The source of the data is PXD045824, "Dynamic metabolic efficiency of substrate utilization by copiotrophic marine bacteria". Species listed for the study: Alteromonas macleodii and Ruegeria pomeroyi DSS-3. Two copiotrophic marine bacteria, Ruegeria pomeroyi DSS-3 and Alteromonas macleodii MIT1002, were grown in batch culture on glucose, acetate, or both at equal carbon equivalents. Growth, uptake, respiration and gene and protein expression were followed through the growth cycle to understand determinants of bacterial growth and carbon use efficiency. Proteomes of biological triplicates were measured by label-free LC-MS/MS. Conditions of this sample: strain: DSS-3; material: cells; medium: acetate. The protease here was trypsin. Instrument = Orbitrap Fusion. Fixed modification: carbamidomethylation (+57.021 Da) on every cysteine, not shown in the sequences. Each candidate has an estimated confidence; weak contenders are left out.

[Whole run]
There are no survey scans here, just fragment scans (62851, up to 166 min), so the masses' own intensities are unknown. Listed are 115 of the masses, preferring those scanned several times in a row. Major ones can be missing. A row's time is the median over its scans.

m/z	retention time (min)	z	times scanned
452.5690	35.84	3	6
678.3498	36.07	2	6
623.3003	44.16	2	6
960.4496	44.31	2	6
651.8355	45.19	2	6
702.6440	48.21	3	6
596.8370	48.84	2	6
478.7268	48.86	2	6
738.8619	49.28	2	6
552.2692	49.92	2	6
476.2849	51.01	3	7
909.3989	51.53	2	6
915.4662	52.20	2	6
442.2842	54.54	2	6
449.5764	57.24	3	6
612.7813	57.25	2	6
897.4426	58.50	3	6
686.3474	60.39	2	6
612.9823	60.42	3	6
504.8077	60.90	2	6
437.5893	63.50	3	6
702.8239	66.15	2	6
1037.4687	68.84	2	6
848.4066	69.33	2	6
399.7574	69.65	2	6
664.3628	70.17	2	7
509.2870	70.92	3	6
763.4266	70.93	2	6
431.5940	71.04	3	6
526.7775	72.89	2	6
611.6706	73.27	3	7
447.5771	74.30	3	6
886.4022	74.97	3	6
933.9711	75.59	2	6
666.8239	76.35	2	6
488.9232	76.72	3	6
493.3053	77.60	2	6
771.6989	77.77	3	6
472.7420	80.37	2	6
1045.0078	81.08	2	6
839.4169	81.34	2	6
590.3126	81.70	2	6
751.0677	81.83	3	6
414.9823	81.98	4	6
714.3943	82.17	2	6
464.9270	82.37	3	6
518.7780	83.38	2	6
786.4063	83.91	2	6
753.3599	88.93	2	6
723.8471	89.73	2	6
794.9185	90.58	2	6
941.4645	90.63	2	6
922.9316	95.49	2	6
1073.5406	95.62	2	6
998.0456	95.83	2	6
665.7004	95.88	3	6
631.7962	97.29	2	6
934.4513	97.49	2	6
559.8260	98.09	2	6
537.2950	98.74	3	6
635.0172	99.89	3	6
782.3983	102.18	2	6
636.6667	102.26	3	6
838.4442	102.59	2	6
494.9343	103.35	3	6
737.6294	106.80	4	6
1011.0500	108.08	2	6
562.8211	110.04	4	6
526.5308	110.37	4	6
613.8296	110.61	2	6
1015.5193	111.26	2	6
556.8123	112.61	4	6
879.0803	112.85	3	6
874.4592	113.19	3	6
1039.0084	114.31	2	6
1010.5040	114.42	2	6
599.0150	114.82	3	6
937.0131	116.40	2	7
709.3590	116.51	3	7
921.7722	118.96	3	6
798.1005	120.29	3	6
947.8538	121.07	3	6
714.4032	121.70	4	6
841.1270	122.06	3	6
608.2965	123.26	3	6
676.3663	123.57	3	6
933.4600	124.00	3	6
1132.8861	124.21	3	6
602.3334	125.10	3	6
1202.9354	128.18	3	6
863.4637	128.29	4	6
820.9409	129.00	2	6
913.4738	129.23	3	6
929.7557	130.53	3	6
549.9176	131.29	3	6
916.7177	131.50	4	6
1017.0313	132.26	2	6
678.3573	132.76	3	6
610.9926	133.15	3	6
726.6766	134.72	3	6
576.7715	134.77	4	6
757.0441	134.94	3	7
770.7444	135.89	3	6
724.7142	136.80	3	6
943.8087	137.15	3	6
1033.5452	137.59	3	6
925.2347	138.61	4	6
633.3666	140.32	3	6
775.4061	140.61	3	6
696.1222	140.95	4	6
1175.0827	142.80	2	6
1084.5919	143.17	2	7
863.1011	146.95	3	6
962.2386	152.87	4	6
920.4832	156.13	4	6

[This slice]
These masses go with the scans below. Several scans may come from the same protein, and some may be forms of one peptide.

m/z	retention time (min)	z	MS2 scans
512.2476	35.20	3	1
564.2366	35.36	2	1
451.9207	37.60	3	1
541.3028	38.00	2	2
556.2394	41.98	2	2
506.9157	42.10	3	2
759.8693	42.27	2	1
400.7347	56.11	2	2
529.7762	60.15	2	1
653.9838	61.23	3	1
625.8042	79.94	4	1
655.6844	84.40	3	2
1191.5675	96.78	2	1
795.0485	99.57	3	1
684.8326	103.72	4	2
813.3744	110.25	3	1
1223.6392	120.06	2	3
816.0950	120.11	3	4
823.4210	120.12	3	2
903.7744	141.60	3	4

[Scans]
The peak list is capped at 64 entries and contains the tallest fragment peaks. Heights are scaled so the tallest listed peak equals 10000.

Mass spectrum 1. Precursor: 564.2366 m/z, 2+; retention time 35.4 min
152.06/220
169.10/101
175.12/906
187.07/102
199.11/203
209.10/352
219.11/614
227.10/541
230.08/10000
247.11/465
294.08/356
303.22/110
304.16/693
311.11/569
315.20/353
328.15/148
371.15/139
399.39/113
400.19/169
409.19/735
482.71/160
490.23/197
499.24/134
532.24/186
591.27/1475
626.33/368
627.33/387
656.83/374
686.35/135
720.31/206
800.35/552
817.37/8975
Call: YM(ox)PETGEER 99%
From: phosphoenolpyruvate--protein phosphotransferase (SPO3034, Q5LP18)
Assigned peaks: {"y1": 175.12, "y2": 304.16, "y4": 490.23, "y5": 591.27, "y6": 720.31, "y7": 817.37, "y7^2+": 409.19, "y8^2+": 482.71, "b2": 311.11, "y7-NH3": 800.35, "b2-CH4SO": 247.11, "parent-CH4SO^2+": 532.24, "internal GE": 187.07, "internal PE-CO": 199.11, "internal PE": 227.10, "internal PET": 328.15}

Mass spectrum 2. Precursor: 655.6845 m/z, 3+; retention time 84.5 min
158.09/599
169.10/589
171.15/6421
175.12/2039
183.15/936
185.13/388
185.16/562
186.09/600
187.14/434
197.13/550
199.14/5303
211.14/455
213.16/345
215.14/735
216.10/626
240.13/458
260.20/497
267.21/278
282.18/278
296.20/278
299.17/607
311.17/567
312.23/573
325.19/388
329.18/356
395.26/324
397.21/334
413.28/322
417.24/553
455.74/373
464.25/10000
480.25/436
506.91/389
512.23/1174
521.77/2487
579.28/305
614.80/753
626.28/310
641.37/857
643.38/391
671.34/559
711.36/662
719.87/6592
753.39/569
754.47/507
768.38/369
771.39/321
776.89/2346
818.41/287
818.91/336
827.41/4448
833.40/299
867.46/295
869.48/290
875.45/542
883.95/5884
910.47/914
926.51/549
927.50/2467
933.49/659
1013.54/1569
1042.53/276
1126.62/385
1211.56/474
Call: VVITNPIADDPQRELER 99%
From: phosphoenolpyruvate--protein phosphotransferase (SPO3034, Q5LP18)
Assigned peaks: {"y1": 175.12, "y3": 417.24, "y7": 927.50, "y7^2+": 464.25, "y8": 1042.53, "y8^2+": 521.77, "y9^2+": 579.28, "y10^2+": 614.80, "y11^2+": 671.34, "y12^2+": 719.87, "y13^2+": 776.89, "y14^2+": 827.41, "y15^2+": 883.95, "y16^2+": 933.49, "b2": 199.14, "b3": 312.23, "b4": 413.28, "y1-NH3": 158.09, "y7-NH3": 910.47, "y7-NH3^2+": 455.74, "y10-NH3": 1211.56, "y12-NH3^2+": 711.36, "y13-NH3^2+": 768.38, "y14-H2O^2+": 818.41, "y14-NH3^2+": 818.91, "y15-NH3^2+": 875.45, "b4-H2O": 395.26, "a2": 171.15, "internal PI-CO": 183.15, "internal IA": 185.13, "internal VI-CO": 185.16, "internal IT-CO": 187.14, "internal IT-H2O": 197.13, "internal PI": 211.14, "internal VI": 213.16, "internal IT": 215.14, "internal TN": 216.10, "internal PIA": 282.18, "internal ITN-H2O": 311.17, "internal NPI": 325.19, "internal ITN": 329.18, "internal PIAD": 397.21, "internal PIADD": 512.23, "internal PQRELE": 753.39}

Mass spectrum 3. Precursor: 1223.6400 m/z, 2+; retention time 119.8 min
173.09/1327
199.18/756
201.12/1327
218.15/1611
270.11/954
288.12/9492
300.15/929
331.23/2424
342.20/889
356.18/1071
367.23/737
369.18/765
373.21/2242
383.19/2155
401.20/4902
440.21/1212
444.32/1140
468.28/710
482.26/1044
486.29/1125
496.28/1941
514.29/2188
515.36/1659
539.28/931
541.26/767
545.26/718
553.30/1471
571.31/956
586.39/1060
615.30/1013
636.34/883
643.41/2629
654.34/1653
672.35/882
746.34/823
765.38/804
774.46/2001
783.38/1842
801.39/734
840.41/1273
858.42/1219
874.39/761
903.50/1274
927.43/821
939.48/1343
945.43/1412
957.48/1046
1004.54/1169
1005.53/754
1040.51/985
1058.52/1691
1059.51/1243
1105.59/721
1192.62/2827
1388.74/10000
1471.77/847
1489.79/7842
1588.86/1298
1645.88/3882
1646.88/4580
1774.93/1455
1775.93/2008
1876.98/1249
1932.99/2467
Call: TADLLGTEGVTPVSTTEMGAAILAK 99%
From: 3-isopropylmalate dehydrogenase (leuB, Q5LWZ5)
Assigned peaks: {"y2": 218.15, "y3": 331.23, "y4": 444.32, "y5": 515.36, "y6": 586.39, "y7": 643.41, "y8": 774.46, "y9": 903.50, "y10": 1004.54, "y11": 1105.59, "y12": 1192.62, "y14": 1388.74, "y15": 1489.79, "y16": 1588.86, "y17": 1645.88, "y18": 1774.93, "y20": 1932.99, "b2": 173.09, "b3": 288.12, "b4": 401.20, "b5": 514.29, "b6": 571.31, "b7": 672.35, "b8": 801.39, "b9": 858.42, "b10": 957.48, "b11": 1058.52, "y2-NH3": 201.12, "y15-H2O": 1471.77, "b3-H2O": 270.11, "b4-H2O": 383.19, "b5-H2O": 496.28, "b6-H2O": 553.30, "b7-H2O": 654.34, "b8-H2O": 783.38, "b9-H2O": 840.41, "b10-H2O": 939.48, "b11-H2O": 1040.51, "a4": 373.21, "a5": 486.29, "internal ADL": 300.15, "internal DLL": 342.20, "y17 iso1": 1646.88, "y18 iso1": 1775.93}

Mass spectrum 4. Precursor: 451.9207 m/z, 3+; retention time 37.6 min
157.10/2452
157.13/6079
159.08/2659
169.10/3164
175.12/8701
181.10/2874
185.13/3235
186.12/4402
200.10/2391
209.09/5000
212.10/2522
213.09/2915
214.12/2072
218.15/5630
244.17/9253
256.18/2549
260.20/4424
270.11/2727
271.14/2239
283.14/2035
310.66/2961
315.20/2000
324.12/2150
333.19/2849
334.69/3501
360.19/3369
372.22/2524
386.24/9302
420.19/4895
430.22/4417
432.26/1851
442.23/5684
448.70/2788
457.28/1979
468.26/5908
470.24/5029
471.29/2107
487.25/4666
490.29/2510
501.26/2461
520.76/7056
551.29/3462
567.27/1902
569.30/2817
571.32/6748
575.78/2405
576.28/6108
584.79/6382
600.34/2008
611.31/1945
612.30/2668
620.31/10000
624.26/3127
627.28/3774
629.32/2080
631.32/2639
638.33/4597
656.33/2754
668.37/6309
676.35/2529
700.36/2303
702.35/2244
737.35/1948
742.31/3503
Call: SGKVVNTPNAPAAK 99%
From: phosphoenolpyruvate--protein phosphotransferase (SPO3034, Q5LP18)
Assigned peaks: {"y2": 218.15, "y4": 386.24, "y5": 457.28, "y6": 571.32, "y7": 668.37, "y7^2+": 334.69, "b4": 372.22, "b5": 471.29}
Probable second peptide in the scan: RVPDTSAQDAAPK (3+), giving y2 244.17, b2 256.18, y3 315.20, b4 468.26, y5 501.26, b5 569.30, y6 629.32, b6 656.33, y7 700.36

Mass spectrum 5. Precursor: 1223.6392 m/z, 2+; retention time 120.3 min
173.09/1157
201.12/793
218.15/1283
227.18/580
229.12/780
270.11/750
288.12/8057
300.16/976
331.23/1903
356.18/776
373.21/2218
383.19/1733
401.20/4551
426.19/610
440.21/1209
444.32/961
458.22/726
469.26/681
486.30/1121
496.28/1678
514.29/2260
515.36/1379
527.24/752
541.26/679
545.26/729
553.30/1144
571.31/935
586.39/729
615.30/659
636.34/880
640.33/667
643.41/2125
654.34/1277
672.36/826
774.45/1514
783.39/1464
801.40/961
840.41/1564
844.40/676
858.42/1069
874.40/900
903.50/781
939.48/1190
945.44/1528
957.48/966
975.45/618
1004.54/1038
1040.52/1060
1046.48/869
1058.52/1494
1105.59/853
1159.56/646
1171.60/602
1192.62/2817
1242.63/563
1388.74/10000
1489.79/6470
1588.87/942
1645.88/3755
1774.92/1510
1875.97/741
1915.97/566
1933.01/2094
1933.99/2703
Same precursor as scan 3. The peaks in common include that scan's y11, y12, y14, y15, y16, y17, y18 and y20.
Call: TADLLGTEGVTPVSTTEMGAAILAK 99%
From: 3-isopropylmalate dehydrogenase (leuB, Q5LWZ5)
Assigned peaks: {"y2": 218.15, "y3": 331.23, "y4": 444.32, "y5": 515.36, "y6": 586.39, "y7": 643.41, "y8": 774.45, "y9": 903.50, "y10": 1004.54, "y11": 1105.59, "y12": 1192.62, "y14": 1388.74, "y15": 1489.79, "y16": 1588.87, "y17": 1645.88, "y18": 1774.92, "y19": 1875.97, "y20": 1933.01, "b2": 173.09, "b3": 288.12, "b4": 401.20, "b5": 514.29, "b6": 571.31, "b7": 672.36, "b8": 801.40, "b9": 858.42, "y2-NH3": 201.12, "y20-NH3": 1915.97, "b3-H2O": 270.11, "b4-H2O": 383.19, "b5-H2O": 496.28, "b6-H2O": 553.30, "b7-H2O": 654.34, "b8-H2O": 783.39, "b9-H2O": 840.41, "b10-H2O": 939.48, "b11-H2O": 1040.52, "a4": 373.21, "internal LL": 227.18, "internal DL": 229.12, "internal ADL": 300.16, "internal PVSTTE": 615.30, "y20 iso1": 1933.99}

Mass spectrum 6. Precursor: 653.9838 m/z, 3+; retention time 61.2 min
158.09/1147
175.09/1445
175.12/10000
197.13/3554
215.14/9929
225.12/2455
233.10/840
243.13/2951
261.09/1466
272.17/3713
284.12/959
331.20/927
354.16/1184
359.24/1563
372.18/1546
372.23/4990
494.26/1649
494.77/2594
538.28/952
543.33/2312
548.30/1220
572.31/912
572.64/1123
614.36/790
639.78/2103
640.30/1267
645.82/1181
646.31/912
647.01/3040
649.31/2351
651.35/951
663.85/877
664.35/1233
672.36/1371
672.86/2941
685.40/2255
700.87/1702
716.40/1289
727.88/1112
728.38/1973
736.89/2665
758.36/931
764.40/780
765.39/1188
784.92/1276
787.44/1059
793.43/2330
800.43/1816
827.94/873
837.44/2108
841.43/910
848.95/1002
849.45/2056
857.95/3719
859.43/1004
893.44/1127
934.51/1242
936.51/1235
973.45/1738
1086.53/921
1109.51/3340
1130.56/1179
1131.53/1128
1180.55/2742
Call: GSTGQEGAAAGHVWLHEPR 99%
From: phosphoenolpyruvate--protein phosphotransferase (SPO3034, Q5LP18)
Assigned peaks: {"y1": 175.12, "y2": 272.17, "y4": 538.28, "y5": 651.35, "y6": 837.44, "y7": 936.51, "y9": 1130.56, "y12^2+": 672.36, "y13^2+": 700.87, "y14^2+": 765.39, "y1-NH3": 158.09, "y12-NH3^2+": 663.85, "y12-NH3^2+ iso1": 664.35}
Probable second peptide in the scan: KASEEEFEALR (2+), giving y3 359.24, y6 764.40, y7 893.44, y9 1109.51, y10 1180.55

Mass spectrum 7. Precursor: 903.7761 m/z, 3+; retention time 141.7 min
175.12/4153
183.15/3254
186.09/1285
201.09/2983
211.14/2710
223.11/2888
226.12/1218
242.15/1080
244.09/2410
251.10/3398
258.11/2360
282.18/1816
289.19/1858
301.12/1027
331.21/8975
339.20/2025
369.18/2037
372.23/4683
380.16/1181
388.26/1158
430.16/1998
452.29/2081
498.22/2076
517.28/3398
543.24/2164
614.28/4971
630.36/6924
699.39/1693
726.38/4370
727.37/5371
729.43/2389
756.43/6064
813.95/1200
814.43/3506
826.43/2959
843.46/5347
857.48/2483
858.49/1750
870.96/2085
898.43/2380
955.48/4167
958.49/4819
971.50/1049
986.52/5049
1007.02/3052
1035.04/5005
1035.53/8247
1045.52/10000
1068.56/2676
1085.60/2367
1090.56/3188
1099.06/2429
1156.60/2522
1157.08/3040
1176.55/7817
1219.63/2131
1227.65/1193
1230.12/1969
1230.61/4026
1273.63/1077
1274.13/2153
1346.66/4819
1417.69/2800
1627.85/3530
Call: YSFDQGAEADRLEAAVEQVLADGVR 99%
From: 3-isopropylmalate dehydrogenase (leuB, Q5LWZ5)
Assigned peaks: {"y1": 175.12, "y3": 331.21, "y5": 517.28, "y6": 630.36, "y7": 729.43, "y8": 857.48, "y9": 986.52, "y10": 1085.60, "y12": 1227.65, "y16^2+": 870.96, "y20^2+": 1035.04, "y21^2+": 1099.06, "y22^2+": 1156.60, "y23^2+": 1230.12, "y24^2+": 1273.63, "b2": 251.10, "y10-NH3": 1068.56, "y21-NH3^2+": 1090.56, "b3-H2O": 380.16, "a2": 223.11, "internal AAV": 242.15, "internal ADG": 244.09, "internal GAE": 258.11, "internal DQG": 301.12, "y23^2+ iso1": 1230.61, "y24^2+ iso1": 1274.13}

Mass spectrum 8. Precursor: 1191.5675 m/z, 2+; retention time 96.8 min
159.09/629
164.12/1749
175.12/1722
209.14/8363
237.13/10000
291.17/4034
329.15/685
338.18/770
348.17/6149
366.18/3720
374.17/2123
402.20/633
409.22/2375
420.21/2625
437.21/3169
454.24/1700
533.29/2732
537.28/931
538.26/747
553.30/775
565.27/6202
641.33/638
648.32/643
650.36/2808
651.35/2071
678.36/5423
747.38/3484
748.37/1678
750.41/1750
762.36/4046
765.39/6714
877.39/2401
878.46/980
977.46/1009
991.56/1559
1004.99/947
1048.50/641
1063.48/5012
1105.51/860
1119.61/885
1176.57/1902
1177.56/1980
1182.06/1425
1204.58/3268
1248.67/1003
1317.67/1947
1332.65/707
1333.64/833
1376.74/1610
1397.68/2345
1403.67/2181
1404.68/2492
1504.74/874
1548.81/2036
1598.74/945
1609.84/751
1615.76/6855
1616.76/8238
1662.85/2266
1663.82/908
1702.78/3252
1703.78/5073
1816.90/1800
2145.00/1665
Call: MLEMSQNGDKEQLQVLEAYR 90%
From: phosphoenolpyruvate--protein phosphotransferase (SPO3034, Q5LP18)
Assigned peaks: {"y1": 175.12, "y2": 338.18, "y3": 409.22, "y4": 538.26, "y5": 651.35, "y6": 750.41, "y8": 991.56, "y9": 1119.61, "y10": 1248.67, "y11": 1376.74, "y13": 1548.81, "y14": 1662.85, "y17^2+": 1004.99, "b3": 374.17}

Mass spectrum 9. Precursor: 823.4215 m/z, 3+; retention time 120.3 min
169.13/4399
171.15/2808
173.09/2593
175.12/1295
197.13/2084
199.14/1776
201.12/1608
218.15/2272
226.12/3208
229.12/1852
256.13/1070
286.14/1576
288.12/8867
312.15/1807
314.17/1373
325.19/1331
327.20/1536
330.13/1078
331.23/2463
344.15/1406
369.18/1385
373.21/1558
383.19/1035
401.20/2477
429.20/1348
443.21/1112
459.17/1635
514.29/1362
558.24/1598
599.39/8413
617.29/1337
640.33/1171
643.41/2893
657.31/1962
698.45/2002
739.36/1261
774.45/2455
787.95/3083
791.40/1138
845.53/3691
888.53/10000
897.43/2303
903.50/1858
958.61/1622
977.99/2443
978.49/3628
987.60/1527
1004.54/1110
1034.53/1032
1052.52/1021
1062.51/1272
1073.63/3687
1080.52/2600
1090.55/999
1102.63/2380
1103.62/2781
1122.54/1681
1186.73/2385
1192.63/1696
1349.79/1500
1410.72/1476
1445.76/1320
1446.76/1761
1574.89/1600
Relative to scan 3, the neutral mass is about 21.98 Da heavier. Recurring here: that scan's b5, y2, y3, y7, y8, y9, y10 and y12. Shifted by that mass: that scan's b11 to 1080.52.
Call: TADLLGTEGVTPVSTTEMGAAILAK, carrying a sodium ion in place of a proton (+21.982 Da) at an undetermined site 90%
From: 3-isopropylmalate dehydrogenase (leuB, Q5LWZ5)
Assigned peaks: {"y2": 218.15, "y3": 331.23, "y7": 643.41, "y8": 774.45, "y9": 903.50, "y10": 1004.54, "y12": 1192.63, "y20^2+": 977.99, "y21^2+": 1034.53, "b2": 173.09, "b3": 288.12, "b4": 401.20, "b5": 514.29, "b11": 1080.52, "y2-NH3": 201.12, "b4-H2O": 383.19, "b11-H2O": 1062.51, "a4": 373.21, "a11": 1052.52, "y20^2+ iso1": 978.49}

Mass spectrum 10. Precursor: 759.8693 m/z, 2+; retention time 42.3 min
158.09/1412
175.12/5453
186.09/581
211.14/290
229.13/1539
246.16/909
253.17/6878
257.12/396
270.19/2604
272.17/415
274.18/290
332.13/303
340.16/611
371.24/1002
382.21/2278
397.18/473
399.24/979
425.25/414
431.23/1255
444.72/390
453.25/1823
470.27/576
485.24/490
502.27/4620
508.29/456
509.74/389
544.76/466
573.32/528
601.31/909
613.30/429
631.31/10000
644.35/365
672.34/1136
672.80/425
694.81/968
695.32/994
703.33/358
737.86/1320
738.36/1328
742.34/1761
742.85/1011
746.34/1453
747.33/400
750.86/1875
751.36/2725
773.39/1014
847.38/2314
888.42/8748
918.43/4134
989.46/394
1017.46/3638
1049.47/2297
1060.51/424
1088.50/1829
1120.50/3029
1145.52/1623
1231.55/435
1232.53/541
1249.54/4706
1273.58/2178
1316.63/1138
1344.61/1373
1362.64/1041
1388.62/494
Call: LREAMATDEAGQAR 99%
From: phosphoenolpyruvate--protein phosphotransferase (SPO3034, Q5LP18)
Assigned peaks: {"y1": 175.12, "y2": 246.16, "y4": 431.23, "y5": 502.27, "y6": 631.31, "y7": 746.34, "y8": 847.38, "y9": 918.43, "y10": 1049.47, "y11": 1120.50, "y12": 1249.54, "y13^2+": 703.33, "b2": 270.19, "b3": 399.24, "b4": 470.27, "b5": 601.31, "b6": 672.34, "b7": 773.39, "b8": 888.42, "b8^2+": 444.72, "b9": 1017.46, "b10": 1088.50, "b10^2+": 544.76, "b11": 1145.52, "b12": 1273.58, "b13": 1344.61, "b13^2+": 672.80, "y1-NH3": 158.09, "y2-NH3": 229.13, "y5-NH3": 485.24, "y6-H2O": 613.30, "y12-H2O": 1231.55, "y12-NH3": 1232.53, "y13-NH3": 1388.62, "y13-NH3^2+": 694.81, "b2-NH3": 253.17, "b3-NH3": 382.21, "b4-NH3": 453.25, "a3": 371.24, "a5": 573.32, "a6": 644.35, "a9": 989.46, "a10": 1060.51, "a13": 1316.63, "parent-H2O^2+": 750.86, "parent-NH3^2+": 751.36, "internal GQ": 186.09, "internal AGQ": 257.12, "internal EAM": 332.13, "y13-NH3^2+ iso1": 695.32}

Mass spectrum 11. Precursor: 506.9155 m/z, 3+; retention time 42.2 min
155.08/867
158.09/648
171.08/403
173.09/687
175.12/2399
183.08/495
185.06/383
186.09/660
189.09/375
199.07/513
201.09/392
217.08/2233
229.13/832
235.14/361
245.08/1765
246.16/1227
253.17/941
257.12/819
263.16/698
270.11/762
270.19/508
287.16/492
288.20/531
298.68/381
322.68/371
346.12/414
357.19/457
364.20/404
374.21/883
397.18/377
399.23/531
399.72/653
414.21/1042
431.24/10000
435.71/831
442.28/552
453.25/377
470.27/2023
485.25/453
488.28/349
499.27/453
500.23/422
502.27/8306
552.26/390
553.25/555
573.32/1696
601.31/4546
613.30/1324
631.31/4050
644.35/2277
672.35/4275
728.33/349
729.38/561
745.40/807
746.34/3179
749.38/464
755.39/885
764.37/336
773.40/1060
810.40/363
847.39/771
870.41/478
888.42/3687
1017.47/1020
The same neutral mass as scan 10, in a different charge state and at about the same time. The peaks in common include that scan's b9, y1, y2, y4, y5, y6, y7 and y8.
Call: LREAMATDEAGQAR 99%
From: phosphoenolpyruvate--protein phosphotransferase (SPO3034, Q5LP18)
Assigned peaks: {"y1": 175.12, "y2": 246.16, "y3": 374.21, "y4": 431.24, "y5": 502.27, "y6": 631.31, "y7": 746.34, "y8": 847.39, "b2": 270.19, "b3": 399.23, "b4": 470.27, "b5": 601.31, "b6": 672.35, "b7": 773.40, "b8": 888.42, "b9": 1017.47, "y1-NH3": 158.09, "y2-NH3": 229.13, "y3-NH3": 357.19, "y4-NH3": 414.21, "y5-NH3": 485.25, "y6-H2O": 613.30, "y7-H2O": 728.33, "b2-NH3": 253.17, "b4-NH3": 453.25, "b7-H2O": 755.39, "b8-H2O": 870.41, "b8-H2O^2+": 435.71, "b9-H2O^2+": 500.23, "a4": 442.28, "a5": 573.32, "a6": 644.35, "a7": 745.40, "internal AT-H2O": 155.08, "internal AT": 173.09, "internal EA-H2O": 183.08, "internal GQ": 186.09, "internal TD-CO": 189.09, "internal TD-H2O": 199.07, "internal EA": 201.09, "internal TD": 217.08, "internal DE": 245.08, "internal AGQ": 257.12, "internal TDE": 346.12}

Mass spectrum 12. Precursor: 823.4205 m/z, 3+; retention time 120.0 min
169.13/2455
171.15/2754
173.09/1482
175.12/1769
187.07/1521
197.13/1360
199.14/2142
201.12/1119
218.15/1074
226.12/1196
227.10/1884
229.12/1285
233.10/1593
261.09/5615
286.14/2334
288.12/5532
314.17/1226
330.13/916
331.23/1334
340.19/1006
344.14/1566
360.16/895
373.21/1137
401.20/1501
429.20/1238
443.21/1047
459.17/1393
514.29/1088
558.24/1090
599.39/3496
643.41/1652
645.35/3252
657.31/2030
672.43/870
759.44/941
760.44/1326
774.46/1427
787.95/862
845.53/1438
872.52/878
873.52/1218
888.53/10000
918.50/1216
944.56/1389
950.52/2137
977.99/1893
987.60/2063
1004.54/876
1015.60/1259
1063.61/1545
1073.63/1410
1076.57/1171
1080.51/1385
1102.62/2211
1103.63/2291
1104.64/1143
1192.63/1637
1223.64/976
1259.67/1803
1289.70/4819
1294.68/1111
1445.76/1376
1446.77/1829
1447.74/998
Call: TADLLGTEGVTPVSTTEMGAAILAK, carrying a sodium ion in place of a proton (+21.982 Da) at an undetermined site 40%
From: 3-isopropylmalate dehydrogenase (leuB, Q5LWZ5), if the peptide is right
Assigned peaks: {"y2": 218.15, "y3": 331.23, "y7": 643.41, "y8": 774.46, "y10": 1004.54, "y12": 1192.63, "y20^2+": 977.99, "b2": 173.09, "b3": 288.12, "b4": 401.20, "b5": 514.29, "b11": 1080.51, "y2-NH3": 201.12, "a4": 373.21}

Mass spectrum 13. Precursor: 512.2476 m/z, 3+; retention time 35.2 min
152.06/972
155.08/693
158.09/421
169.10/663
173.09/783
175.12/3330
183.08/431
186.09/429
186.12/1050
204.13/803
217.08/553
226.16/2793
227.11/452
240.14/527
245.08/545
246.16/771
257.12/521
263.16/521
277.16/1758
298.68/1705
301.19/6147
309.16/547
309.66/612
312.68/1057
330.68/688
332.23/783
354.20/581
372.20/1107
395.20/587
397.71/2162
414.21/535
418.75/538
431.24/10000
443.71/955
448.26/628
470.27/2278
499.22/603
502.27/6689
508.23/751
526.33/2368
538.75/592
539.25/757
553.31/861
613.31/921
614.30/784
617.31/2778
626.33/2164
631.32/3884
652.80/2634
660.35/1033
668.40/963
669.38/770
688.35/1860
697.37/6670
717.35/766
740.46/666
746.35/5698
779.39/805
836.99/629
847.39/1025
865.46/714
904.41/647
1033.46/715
Against scan 11, the neutral mass is about 16.00 Da heavier. Recurring here: scan 11's b4, y1, y2, y4, y5, y6, y7 and y8. Moved by the same mass: that scan's b5 to 617.31, b6 to 688.35, b8 to 904.41, b9 to 1033.46.
Call: LREAM(ox)ATDEAGQAR 99%
From: phosphoenolpyruvate--protein phosphotransferase (SPO3034, Q5LP18)
Assigned peaks: {"y1": 175.12, "y2": 246.16, "y4": 431.24, "y5": 502.27, "y6": 631.32, "y7": 746.35, "y8": 847.39, "b4": 470.27, "b5": 617.31, "b5^2+": 309.16, "b6": 688.35, "b7^2+": 395.20, "b8": 904.41, "b9": 1033.46, "y1-NH3": 158.09, "y4-NH3": 414.21, "y6-H2O": 613.31, "b5-CH4SO": 553.31, "b8-H2O^2+": 443.71, "b9-H2O^2+": 508.23, "a6": 660.35, "internal GQ": 186.09, "internal TD": 217.08, "internal DE": 245.08, "internal AGQ": 257.12}
Probable second peptide in the scan: ATARPEAPAAAPKPGK (3+), giving b2 173.09, y2 204.13, y3 301.19, y5 526.33, b6 626.33, b7 697.37, b9 865.46

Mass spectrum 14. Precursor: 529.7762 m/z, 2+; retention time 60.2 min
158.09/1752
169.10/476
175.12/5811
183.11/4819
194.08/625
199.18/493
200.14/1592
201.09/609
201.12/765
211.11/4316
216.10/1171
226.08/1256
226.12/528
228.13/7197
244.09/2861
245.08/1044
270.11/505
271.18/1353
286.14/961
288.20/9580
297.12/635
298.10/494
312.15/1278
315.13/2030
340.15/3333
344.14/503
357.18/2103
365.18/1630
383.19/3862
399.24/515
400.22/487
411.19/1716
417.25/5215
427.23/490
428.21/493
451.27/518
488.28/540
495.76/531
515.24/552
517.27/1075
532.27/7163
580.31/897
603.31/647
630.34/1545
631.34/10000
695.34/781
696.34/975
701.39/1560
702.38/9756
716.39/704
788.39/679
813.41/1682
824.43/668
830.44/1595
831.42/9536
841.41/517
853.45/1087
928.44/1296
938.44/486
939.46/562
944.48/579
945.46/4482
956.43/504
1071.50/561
Call: LNEAVDELR 99%
From: phosphoenolpyruvate--protein phosphotransferase (SPO3034, Q5LP18)
Assigned peaks: {"y1": 175.12, "y2": 288.20, "y3": 417.25, "y4": 532.27, "y5": 631.34, "y6": 702.38, "y7": 831.42, "y8": 945.46, "b2": 228.13, "b3": 357.18, "b4": 428.21, "y1-NH3": 158.09, "y2-NH3": 271.18, "y3-H2O": 399.24, "y3-NH3": 400.22, "y4-NH3": 515.24, "y7-H2O": 813.41, "y8-NH3": 928.44, "b2-NH3": 211.11, "b3-NH3": 340.15, "b4-NH3": 411.19, "a2": 200.14, "internal EA": 201.09, "internal NE-CO": 216.10, "internal NE-H2O": 226.08, "internal NE": 244.09, "internal DE": 245.08, "internal AVD": 286.14, "internal NEA-H2O": 297.12, "internal NEA": 315.13, "internal VDE": 344.14}

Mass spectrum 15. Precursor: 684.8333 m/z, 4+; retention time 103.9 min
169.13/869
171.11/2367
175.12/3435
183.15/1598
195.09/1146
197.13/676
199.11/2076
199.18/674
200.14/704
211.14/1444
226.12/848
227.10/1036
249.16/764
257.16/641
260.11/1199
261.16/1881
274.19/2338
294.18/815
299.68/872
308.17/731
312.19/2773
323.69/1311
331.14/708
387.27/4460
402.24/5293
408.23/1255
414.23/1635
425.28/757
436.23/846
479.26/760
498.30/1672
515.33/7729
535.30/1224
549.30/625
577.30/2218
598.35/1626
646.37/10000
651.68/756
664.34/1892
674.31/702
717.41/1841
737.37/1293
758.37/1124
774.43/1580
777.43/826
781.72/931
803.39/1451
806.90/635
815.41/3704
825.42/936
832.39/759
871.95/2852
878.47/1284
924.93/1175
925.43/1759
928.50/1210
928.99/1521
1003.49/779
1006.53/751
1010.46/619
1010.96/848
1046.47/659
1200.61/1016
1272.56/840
Call: VAKDYPEVELSHMYADNGAMQLVR 99%
From: 3-isopropylmalate dehydrogenase (leuB, Q5LWZ5)
Assigned peaks: {"y1": 175.12, "y2": 274.19, "y3": 387.27, "y4": 515.33, "y5": 646.37, "y5^2+": 323.69, "y6": 717.41, "y7": 774.43, "y9": 1003.49, "b2": 171.11, "b4": 414.23, "b5": 577.30, "b7": 803.39, "b16^2+": 924.93, "b18^2+": 1010.46, "y2-NH3": 257.16, "y4-NH3": 498.30, "b4-NH3^2+": 199.11, "a5": 549.30, "internal AK": 200.14, "internal PE": 227.10, "internal MQ": 260.11, "internal AMQ": 331.14, "b16^2+ iso1": 925.43, "b18^2+ iso1": 1010.96}

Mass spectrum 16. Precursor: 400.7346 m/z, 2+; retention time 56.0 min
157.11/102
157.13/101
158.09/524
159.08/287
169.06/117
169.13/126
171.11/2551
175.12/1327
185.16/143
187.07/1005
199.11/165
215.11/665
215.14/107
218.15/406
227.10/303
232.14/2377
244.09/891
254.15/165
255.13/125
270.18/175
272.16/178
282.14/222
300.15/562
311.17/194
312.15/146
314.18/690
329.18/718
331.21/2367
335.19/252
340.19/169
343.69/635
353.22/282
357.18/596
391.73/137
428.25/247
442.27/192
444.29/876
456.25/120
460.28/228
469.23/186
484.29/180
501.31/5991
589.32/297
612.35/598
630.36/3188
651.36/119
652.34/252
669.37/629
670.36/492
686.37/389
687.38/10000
Call: LGEGLVGR 99%
From: phosphoenolpyruvate--protein phosphotransferase (SPO3034, Q5LP18)
Assigned peaks: {"y1": 175.12, "y2": 232.14, "y3": 331.21, "y4": 444.29, "y5": 501.31, "y6": 630.36, "y7": 687.38, "b2": 171.11, "b3": 300.15, "b4": 357.18, "y1-H2O": 157.11, "y1-NH3": 158.09, "y2-NH3": 215.11, "y3-NH3": 314.18, "y5-NH3": 484.29, "y6-H2O": 612.35, "y7-H2O": 669.37, "y7-H2O^2+": 335.19, "b3-H2O": 282.14, "a3": 272.16, "a4": 329.18, "parent-H2O^2+": 391.73, "internal GE-CO": 159.08, "internal GE-H2O": 169.06, "internal GE": 187.07, "internal GEG": 244.09, "internal GLV": 270.18}
Probable second peptide in the scan: LPELEAK (2+), giving y2 218.15, b3 340.19, y4 460.28, y5 589.32, y6 686.37

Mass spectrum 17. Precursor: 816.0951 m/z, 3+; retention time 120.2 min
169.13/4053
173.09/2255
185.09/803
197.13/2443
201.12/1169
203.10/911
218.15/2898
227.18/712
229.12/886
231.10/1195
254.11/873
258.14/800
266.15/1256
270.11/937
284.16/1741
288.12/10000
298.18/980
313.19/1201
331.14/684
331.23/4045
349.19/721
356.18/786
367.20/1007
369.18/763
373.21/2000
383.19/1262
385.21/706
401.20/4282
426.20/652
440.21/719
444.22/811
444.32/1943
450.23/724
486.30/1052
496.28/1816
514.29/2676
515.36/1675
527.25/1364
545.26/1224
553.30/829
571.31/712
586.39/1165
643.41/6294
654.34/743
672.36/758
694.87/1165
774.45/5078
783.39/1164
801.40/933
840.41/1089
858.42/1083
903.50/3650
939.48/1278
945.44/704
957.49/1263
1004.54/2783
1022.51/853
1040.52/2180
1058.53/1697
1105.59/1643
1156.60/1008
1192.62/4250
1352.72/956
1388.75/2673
Same neutral mass as scan 5, at another charge and at about the same time. Recurring here: that scan's y6, y7, y8, y9, y10, y11, y12 and y14.
Call: TADLLGTEGVTPVSTTEMGAAILAK 99%
From: 3-isopropylmalate dehydrogenase (leuB, Q5LWZ5)
Assigned peaks: {"y2": 218.15, "y3": 331.23, "y4": 444.32, "y5": 515.36, "y6": 586.39, "y7": 643.41, "y8": 774.45, "y9": 903.50, "y10": 1004.54, "y11": 1105.59, "y11^2+": 553.30, "y12": 1192.62, "y14": 1388.75, "y14^2+": 694.87, "b2": 173.09, "b3": 288.12, "b4": 401.20, "b5": 514.29, "b6": 571.31, "b7": 672.36, "b8": 801.40, "b9": 858.42, "b10": 957.49, "b11": 1058.53, "y2-NH3": 201.12, "b3-H2O": 270.11, "b4-H2O": 383.19, "b5-H2O": 496.28, "b7-H2O": 654.34, "b8-H2O": 783.39, "b9-H2O": 840.41, "b10-H2O": 939.48, "b11-H2O": 1040.52, "a4": 373.21, "internal PV-CO": 169.13, "internal TT-H2O": 185.09, "internal PV": 197.13, "internal TT": 203.10, "internal LL": 227.18, "internal DL": 229.12, "internal TE": 231.10, "internal GVT": 258.14, "internal PVS-H2O": 266.15, "internal PVS": 284.16, "internal VTP": 298.18, "internal GAAI": 313.19, "internal MGAA": 331.14, "internal TPVS": 385.21}

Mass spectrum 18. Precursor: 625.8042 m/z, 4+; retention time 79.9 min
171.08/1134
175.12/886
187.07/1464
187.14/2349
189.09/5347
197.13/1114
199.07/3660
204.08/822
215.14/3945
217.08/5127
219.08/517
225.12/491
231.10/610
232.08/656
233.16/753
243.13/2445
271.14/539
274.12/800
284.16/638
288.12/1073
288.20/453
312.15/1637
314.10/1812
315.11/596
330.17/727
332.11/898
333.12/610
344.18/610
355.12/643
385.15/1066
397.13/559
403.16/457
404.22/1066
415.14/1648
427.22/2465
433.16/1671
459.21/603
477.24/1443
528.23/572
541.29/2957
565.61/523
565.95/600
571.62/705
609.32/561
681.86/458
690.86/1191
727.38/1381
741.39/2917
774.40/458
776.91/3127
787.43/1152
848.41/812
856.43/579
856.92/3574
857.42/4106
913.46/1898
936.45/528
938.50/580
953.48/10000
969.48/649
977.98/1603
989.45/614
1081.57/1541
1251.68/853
Call: DTDTLELCATEGLKPESVHQTR 99%
From: phosphoenolpyruvate--protein phosphotransferase (SPO3034, Q5LP18)
Assigned peaks: {"y1": 175.12, "y3": 404.22, "y4": 541.29, "y4^2+": 271.14, "y6": 727.38, "y6^3+": 243.13, "y7": 856.43, "y8": 953.48, "y8^2+": 477.24, "y9": 1081.57, "y11": 1251.68, "y12^2+": 690.86, "y13^2+": 741.39, "y14^2+": 776.91, "y15^2+": 856.92, "y15^3+": 571.62, "y16^2+": 913.46, "y16^3+": 609.32, "y17^2+": 977.98, "b2": 217.08, "b3": 332.11, "b4": 433.16, "y8-NH3": 936.45, "y12-H2O^2+": 681.86, "y15-NH3^2+": 848.41, "b2-H2O": 199.07, "b3-H2O": 314.10, "b4-H2O": 415.14, "b5-H2O": 528.23, "a2": 189.09, "internal EG": 187.07, "internal TL-CO": 187.14, "internal TL-H2O": 197.13, "internal CA-CO": 204.08, "internal TL": 215.14, "internal TE": 231.10, "internal CA": 232.08, "internal LC": 274.12, "internal TEG": 288.12, "internal DTL-H2O": 312.15, "internal CAT-H2O": 315.11, "internal DTL": 330.17, "internal CAT": 333.12, "internal TLE": 344.18, "internal ELC-H2O": 385.15, "internal ELC": 403.16, "internal DTLE": 459.21, "y15^2+ iso1": 857.42}

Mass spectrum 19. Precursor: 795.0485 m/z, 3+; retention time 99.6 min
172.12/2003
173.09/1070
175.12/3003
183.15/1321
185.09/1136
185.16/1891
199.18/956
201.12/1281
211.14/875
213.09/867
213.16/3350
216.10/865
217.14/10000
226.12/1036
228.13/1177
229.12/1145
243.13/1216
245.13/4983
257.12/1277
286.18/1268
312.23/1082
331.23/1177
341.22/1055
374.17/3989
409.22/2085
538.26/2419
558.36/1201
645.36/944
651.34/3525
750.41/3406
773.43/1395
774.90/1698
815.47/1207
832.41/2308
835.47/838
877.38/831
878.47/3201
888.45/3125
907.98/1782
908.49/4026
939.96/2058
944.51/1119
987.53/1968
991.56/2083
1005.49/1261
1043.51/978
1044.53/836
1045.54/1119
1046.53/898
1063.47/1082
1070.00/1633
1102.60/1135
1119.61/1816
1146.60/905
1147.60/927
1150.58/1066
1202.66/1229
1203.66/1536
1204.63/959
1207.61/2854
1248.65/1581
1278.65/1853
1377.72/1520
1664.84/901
Relative to scan 8, the neutral mass is about 1.00 Da heavier. Recurring here: scan 8's y1, y3, y4, y5, y6, y8, y9 and y10. Shifted by that mass, divided by the ion's charge: scan 8's y17^2+ to 1005.49.
Call: MLEMSQN(deam)GDKEQLQVLEAYR 98%
From: phosphoenolpyruvate--protein phosphotransferase (SPO3034, Q5LP18)
Assigned peaks: {"y1": 175.12, "y3": 409.22, "y4": 538.26, "y5": 651.34, "y6": 750.41, "y7": 878.47, "y8": 991.56, "y9": 1119.61, "y10": 1248.65, "y13^2+": 774.90, "y14^2+": 832.41, "y16^2+": 939.96, "y17^2+": 1005.49, "y18^2+": 1070.00, "b2": 245.13, "b3": 374.17, "y9-NH3": 1102.60, "a2": 217.14, "internal VL-CO": 185.16, "internal VL": 213.16, "internal SQ": 216.10, "internal QV": 228.13, "internal LE": 243.13, "internal LQV": 341.22}

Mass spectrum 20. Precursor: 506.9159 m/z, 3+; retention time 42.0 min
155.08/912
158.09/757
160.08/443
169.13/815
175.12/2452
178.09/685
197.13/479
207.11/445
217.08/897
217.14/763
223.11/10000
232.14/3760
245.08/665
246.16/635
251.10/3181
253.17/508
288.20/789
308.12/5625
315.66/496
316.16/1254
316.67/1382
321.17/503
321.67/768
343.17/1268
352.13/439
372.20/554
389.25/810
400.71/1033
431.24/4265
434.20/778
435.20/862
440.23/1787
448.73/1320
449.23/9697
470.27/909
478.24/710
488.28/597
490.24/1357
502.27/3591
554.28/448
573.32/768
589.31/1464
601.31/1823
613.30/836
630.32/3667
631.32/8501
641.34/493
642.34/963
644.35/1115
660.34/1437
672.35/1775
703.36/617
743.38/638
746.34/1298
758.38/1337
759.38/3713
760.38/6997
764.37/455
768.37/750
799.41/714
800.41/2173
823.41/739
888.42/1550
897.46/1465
Same precursor as scan 11 and at about the same time. Recurring here: scan 11's b6, b8, y1, y2, y4, y5, y6 and y7.
Call: LREAMATDEAGQAR 99%
From: phosphoenolpyruvate--protein phosphotransferase (SPO3034, Q5LP18)
Assigned peaks: {"y1": 175.12, "y2": 246.16, "y4": 431.24, "y5": 502.27, "y6": 631.32, "y6^2+": 316.16, "y7": 746.34, "b4": 470.27, "b5": 601.31, "b6": 672.35, "b8": 888.42, "y1-NH3": 158.09, "y6-H2O": 613.30, "b2-NH3": 253.17, "a5": 573.32, "a6": 644.35}

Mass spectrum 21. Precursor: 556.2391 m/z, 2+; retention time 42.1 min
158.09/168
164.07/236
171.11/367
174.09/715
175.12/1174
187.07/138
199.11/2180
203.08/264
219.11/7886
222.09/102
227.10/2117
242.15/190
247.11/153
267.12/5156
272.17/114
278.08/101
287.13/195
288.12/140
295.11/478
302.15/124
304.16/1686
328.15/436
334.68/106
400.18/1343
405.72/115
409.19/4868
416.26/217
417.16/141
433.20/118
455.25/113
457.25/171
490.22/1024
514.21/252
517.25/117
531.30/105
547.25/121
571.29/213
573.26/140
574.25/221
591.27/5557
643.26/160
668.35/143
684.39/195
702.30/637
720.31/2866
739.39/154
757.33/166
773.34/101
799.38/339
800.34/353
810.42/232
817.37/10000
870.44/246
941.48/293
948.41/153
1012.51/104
Relative to scan 1, this peptide measures about 15.99 Da lighter. Recurring here: that scan's y1, y2, y4, y5, y6, y7 and y7^2+. Shifted by that mass: that scan's b2 to 295.11.
Call: YMPETGEER 99%
From: phosphoenolpyruvate--protein phosphotransferase (SPO3034, Q5LP18)
Assigned peaks: {"y1": 175.12, "y2": 304.16, "y3": 433.20, "y4": 490.22, "y5": 591.27, "y6": 720.31, "y7": 817.37, "y7^2+": 409.19, "y8": 948.41, "b2": 295.11, "y1-NH3": 158.09, "y2-NH3": 287.13, "y5-H2O": 573.26, "y5-NH3": 574.25, "y6-H2O": 702.30, "y7-NH3": 800.34, "y7-H2O^2+": 400.18, "a2": 267.12, "internal GE": 187.07, "internal PE-CO": 199.11, "internal PE": 227.10, "internal ETG": 288.12, "internal PET": 328.15, "internal ETGE": 417.16, "internal PETGE": 514.21, "internal PETGEE": 643.26}
Probable second peptide in the scan: VAAADLNGQPR (2+), giving b2 171.11, b3 242.15, y2 272.17, y4 457.25, y5 571.29, y8 870.44, y9 941.48, y10 1012.51

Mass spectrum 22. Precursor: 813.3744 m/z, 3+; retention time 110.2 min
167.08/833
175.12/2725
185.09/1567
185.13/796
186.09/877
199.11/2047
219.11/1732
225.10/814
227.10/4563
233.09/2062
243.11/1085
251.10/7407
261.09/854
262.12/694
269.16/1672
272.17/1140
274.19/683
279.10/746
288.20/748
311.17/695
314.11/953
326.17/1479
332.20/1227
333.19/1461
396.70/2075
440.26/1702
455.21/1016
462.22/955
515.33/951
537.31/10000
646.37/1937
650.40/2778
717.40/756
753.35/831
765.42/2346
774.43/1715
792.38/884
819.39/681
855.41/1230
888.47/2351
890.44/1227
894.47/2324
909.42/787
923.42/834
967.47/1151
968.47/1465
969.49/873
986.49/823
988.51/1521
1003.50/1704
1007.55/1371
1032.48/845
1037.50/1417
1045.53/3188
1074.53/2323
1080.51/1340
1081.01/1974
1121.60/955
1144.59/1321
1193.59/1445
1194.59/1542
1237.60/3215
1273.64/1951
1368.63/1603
Compared with scan 15, this peptide measures about 298.20 Da lighter. Shared peaks include scan 15's y1, y2, y4, y5, y6, y7 and y9. Shifted by that mass: that scan's b5 to 279.10 (b2 here).
Call: DYPEVELSHMYADNGAMQLVR 99%
From: 3-isopropylmalate dehydrogenase (leuB, Q5LWZ5)
Assigned peaks: {"y1": 175.12, "y2": 274.19, "y4": 515.33, "y5": 646.37, "y6": 717.40, "y7": 774.43, "y8": 888.47, "y9": 1003.50, "y10": 1074.53, "y11": 1237.60, "y12": 1368.63, "y13^2+": 753.35, "y17^2+": 967.47, "y19^2+": 1080.51, "b2": 279.10, "y16-NH3^2+": 909.42, "b2-H2O": 261.09, "a2": 251.10, "internal NGA": 243.11, "internal PEV": 326.17, "internal PEVE": 455.21, "y19^2+ iso1": 1081.01}
Probable second peptide in the scan: EMAADNKILGQFNLEDIPPAPR (3+), giving y2 272.17, y4 440.26, y5 537.31, y6 650.40, y7 765.42, y8 894.47, b9 986.49, y9 1007.55, y10 1121.60

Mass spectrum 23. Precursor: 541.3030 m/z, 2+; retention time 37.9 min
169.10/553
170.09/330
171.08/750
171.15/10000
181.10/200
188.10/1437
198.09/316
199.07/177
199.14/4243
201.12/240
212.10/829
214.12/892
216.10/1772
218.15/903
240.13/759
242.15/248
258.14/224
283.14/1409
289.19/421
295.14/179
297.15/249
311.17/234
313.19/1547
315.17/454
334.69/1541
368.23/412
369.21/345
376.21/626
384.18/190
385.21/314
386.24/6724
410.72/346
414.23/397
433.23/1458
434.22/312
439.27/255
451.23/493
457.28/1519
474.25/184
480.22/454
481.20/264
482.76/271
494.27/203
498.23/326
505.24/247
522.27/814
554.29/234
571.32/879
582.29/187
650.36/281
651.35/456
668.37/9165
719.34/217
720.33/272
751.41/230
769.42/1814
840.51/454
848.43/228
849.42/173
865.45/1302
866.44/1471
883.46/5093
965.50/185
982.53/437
Compared with scan 4, this peptide measures about 272.15 Da lighter. Shared peaks include that scan's y2, y4, y5, y6, y7 and y7^2+. Moved by the same mass: scan 4's b5 to 199.14 (b2 here).
Call: VVNTPNAPAAK 99%
From: phosphoenolpyruvate--protein phosphotransferase (SPO3034, Q5LP18)
Assigned peaks: {"y2": 218.15, "y3": 289.19, "y4": 386.24, "y5": 457.28, "y6": 571.32, "y7": 668.37, "y7^2+": 334.69, "y8": 769.42, "y8^2+": 385.21, "y9": 883.46, "y10": 982.53, "b2": 199.14, "b3": 313.19, "b4": 414.23, "y2-NH3": 201.12, "y4-H2O": 368.23, "y4-NH3": 369.21, "y6-NH3": 554.29, "y7-NH3": 651.35, "y8-H2O": 751.41, "y8-H2O^2+": 376.21, "y9-H2O": 865.45, "y9-NH3": 866.44, "y9-H2O^2+": 433.23, "y10-NH3": 965.50, "y10-H2O^2+": 482.76, "a2": 171.15, "internal AP": 169.10, "internal NT-CO": 188.10, "internal NT-H2O": 198.09, "internal PN": 212.10, "internal VN": 214.12, "internal NT": 216.10, "internal APA": 240.13, "internal PNA": 283.14, "internal VNT-H2O": 297.15, "internal APAA": 311.17, "internal VNT": 315.17, "internal TPNA": 384.18, "internal PNAPA": 451.23, "internal PNAPAA": 522.27}

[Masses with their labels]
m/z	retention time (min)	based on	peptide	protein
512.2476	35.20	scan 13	LREAM(ox)ATDEAGQAR	phosphoenolpyruvate--protein phosphotransferase (Q5LP18)
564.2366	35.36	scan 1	YM(ox)PETGEER	phosphoenolpyruvate--protein phosphotransferase (Q5LP18)
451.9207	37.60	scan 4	SGKVVNTPNAPAAK	phosphoenolpyruvate--protein phosphotransferase (Q5LP18)
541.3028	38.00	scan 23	VVNTPNAPAAK	phosphoenolpyruvate--protein phosphotransferase (Q5LP18)
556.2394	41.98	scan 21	YMPETGEER	phosphoenolpyruvate--protein phosphotransferase (Q5LP18)
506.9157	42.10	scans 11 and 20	LREAMATDEAGQAR	phosphoenolpyruvate--protein phosphotransferase (Q5LP18)
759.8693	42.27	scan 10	LREAMATDEAGQAR	phosphoenolpyruvate--protein phosphotransferase (Q5LP18)
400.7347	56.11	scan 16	LGEGLVGR	phosphoenolpyruvate--protein phosphotransferase (Q5LP18)
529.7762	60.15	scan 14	LNEAVDELR	phosphoenolpyruvate--protein phosphotransferase (Q5LP18)
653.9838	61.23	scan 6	GSTGQEGAAAGHVWLHEPR	phosphoenolpyruvate--protein phosphotransferase (Q5LP18)
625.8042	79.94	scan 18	DTDTLELCATEGLKPESVHQTR	phosphoenolpyruvate--protein phosphotransferase (Q5LP18)
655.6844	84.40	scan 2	VVITNPIADDPQRELER	phosphoenolpyruvate--protein phosphotransferase (Q5LP18)
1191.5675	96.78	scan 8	MLEMSQNGDKEQLQVLEAYR	phosphoenolpyruvate--protein phosphotransferase (Q5LP18)
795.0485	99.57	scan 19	MLEMSQN(deam)GDKEQLQVLEAYR	phosphoenolpyruvate--protein phosphotransferase (Q5LP18)
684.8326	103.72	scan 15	VAKDYPEVELSHMYADNGAMQLVR	leuB
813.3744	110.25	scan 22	DYPEVELSHMYADNGAMQLVR	leuB
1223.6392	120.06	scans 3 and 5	TADLLGTEGVTPVSTTEMGAAILAK	leuB
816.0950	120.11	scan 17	TADLLGTEGVTPVSTTEMGAAILAK	leuB
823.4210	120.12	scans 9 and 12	TADLLGTEGVTPVSTTEMGAAILAK and a sodium ion in place of a proton (+21.982 Da), position not fixed by the fragments	leuB
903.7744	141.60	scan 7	YSFDQGAEADRLEAAVEQVLADGVR	leuB

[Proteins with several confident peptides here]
- Scans 1, 2, 4, 6, 8, 10, 11, 13, 14, 16, 18, 19, 20, 21 and 23: 10 peptides of phosphoenolpyruvate--protein phosphotransferase (SPO3034, Q5LP18). These scans cover residues 16-29, 53-74, 77-84, 88-101, 105-113, 185-229 and 235-254 of its 747 residues.
- Scans 3, 5, 7, 9, 15, 17 and 22: 4 peptides of 3-isopropylmalate dehydrogenase (leuB, Q5LWZ5). These scans cover residues 209-232 and 313-362 of its 367 residues. Scan 12 may belong here too.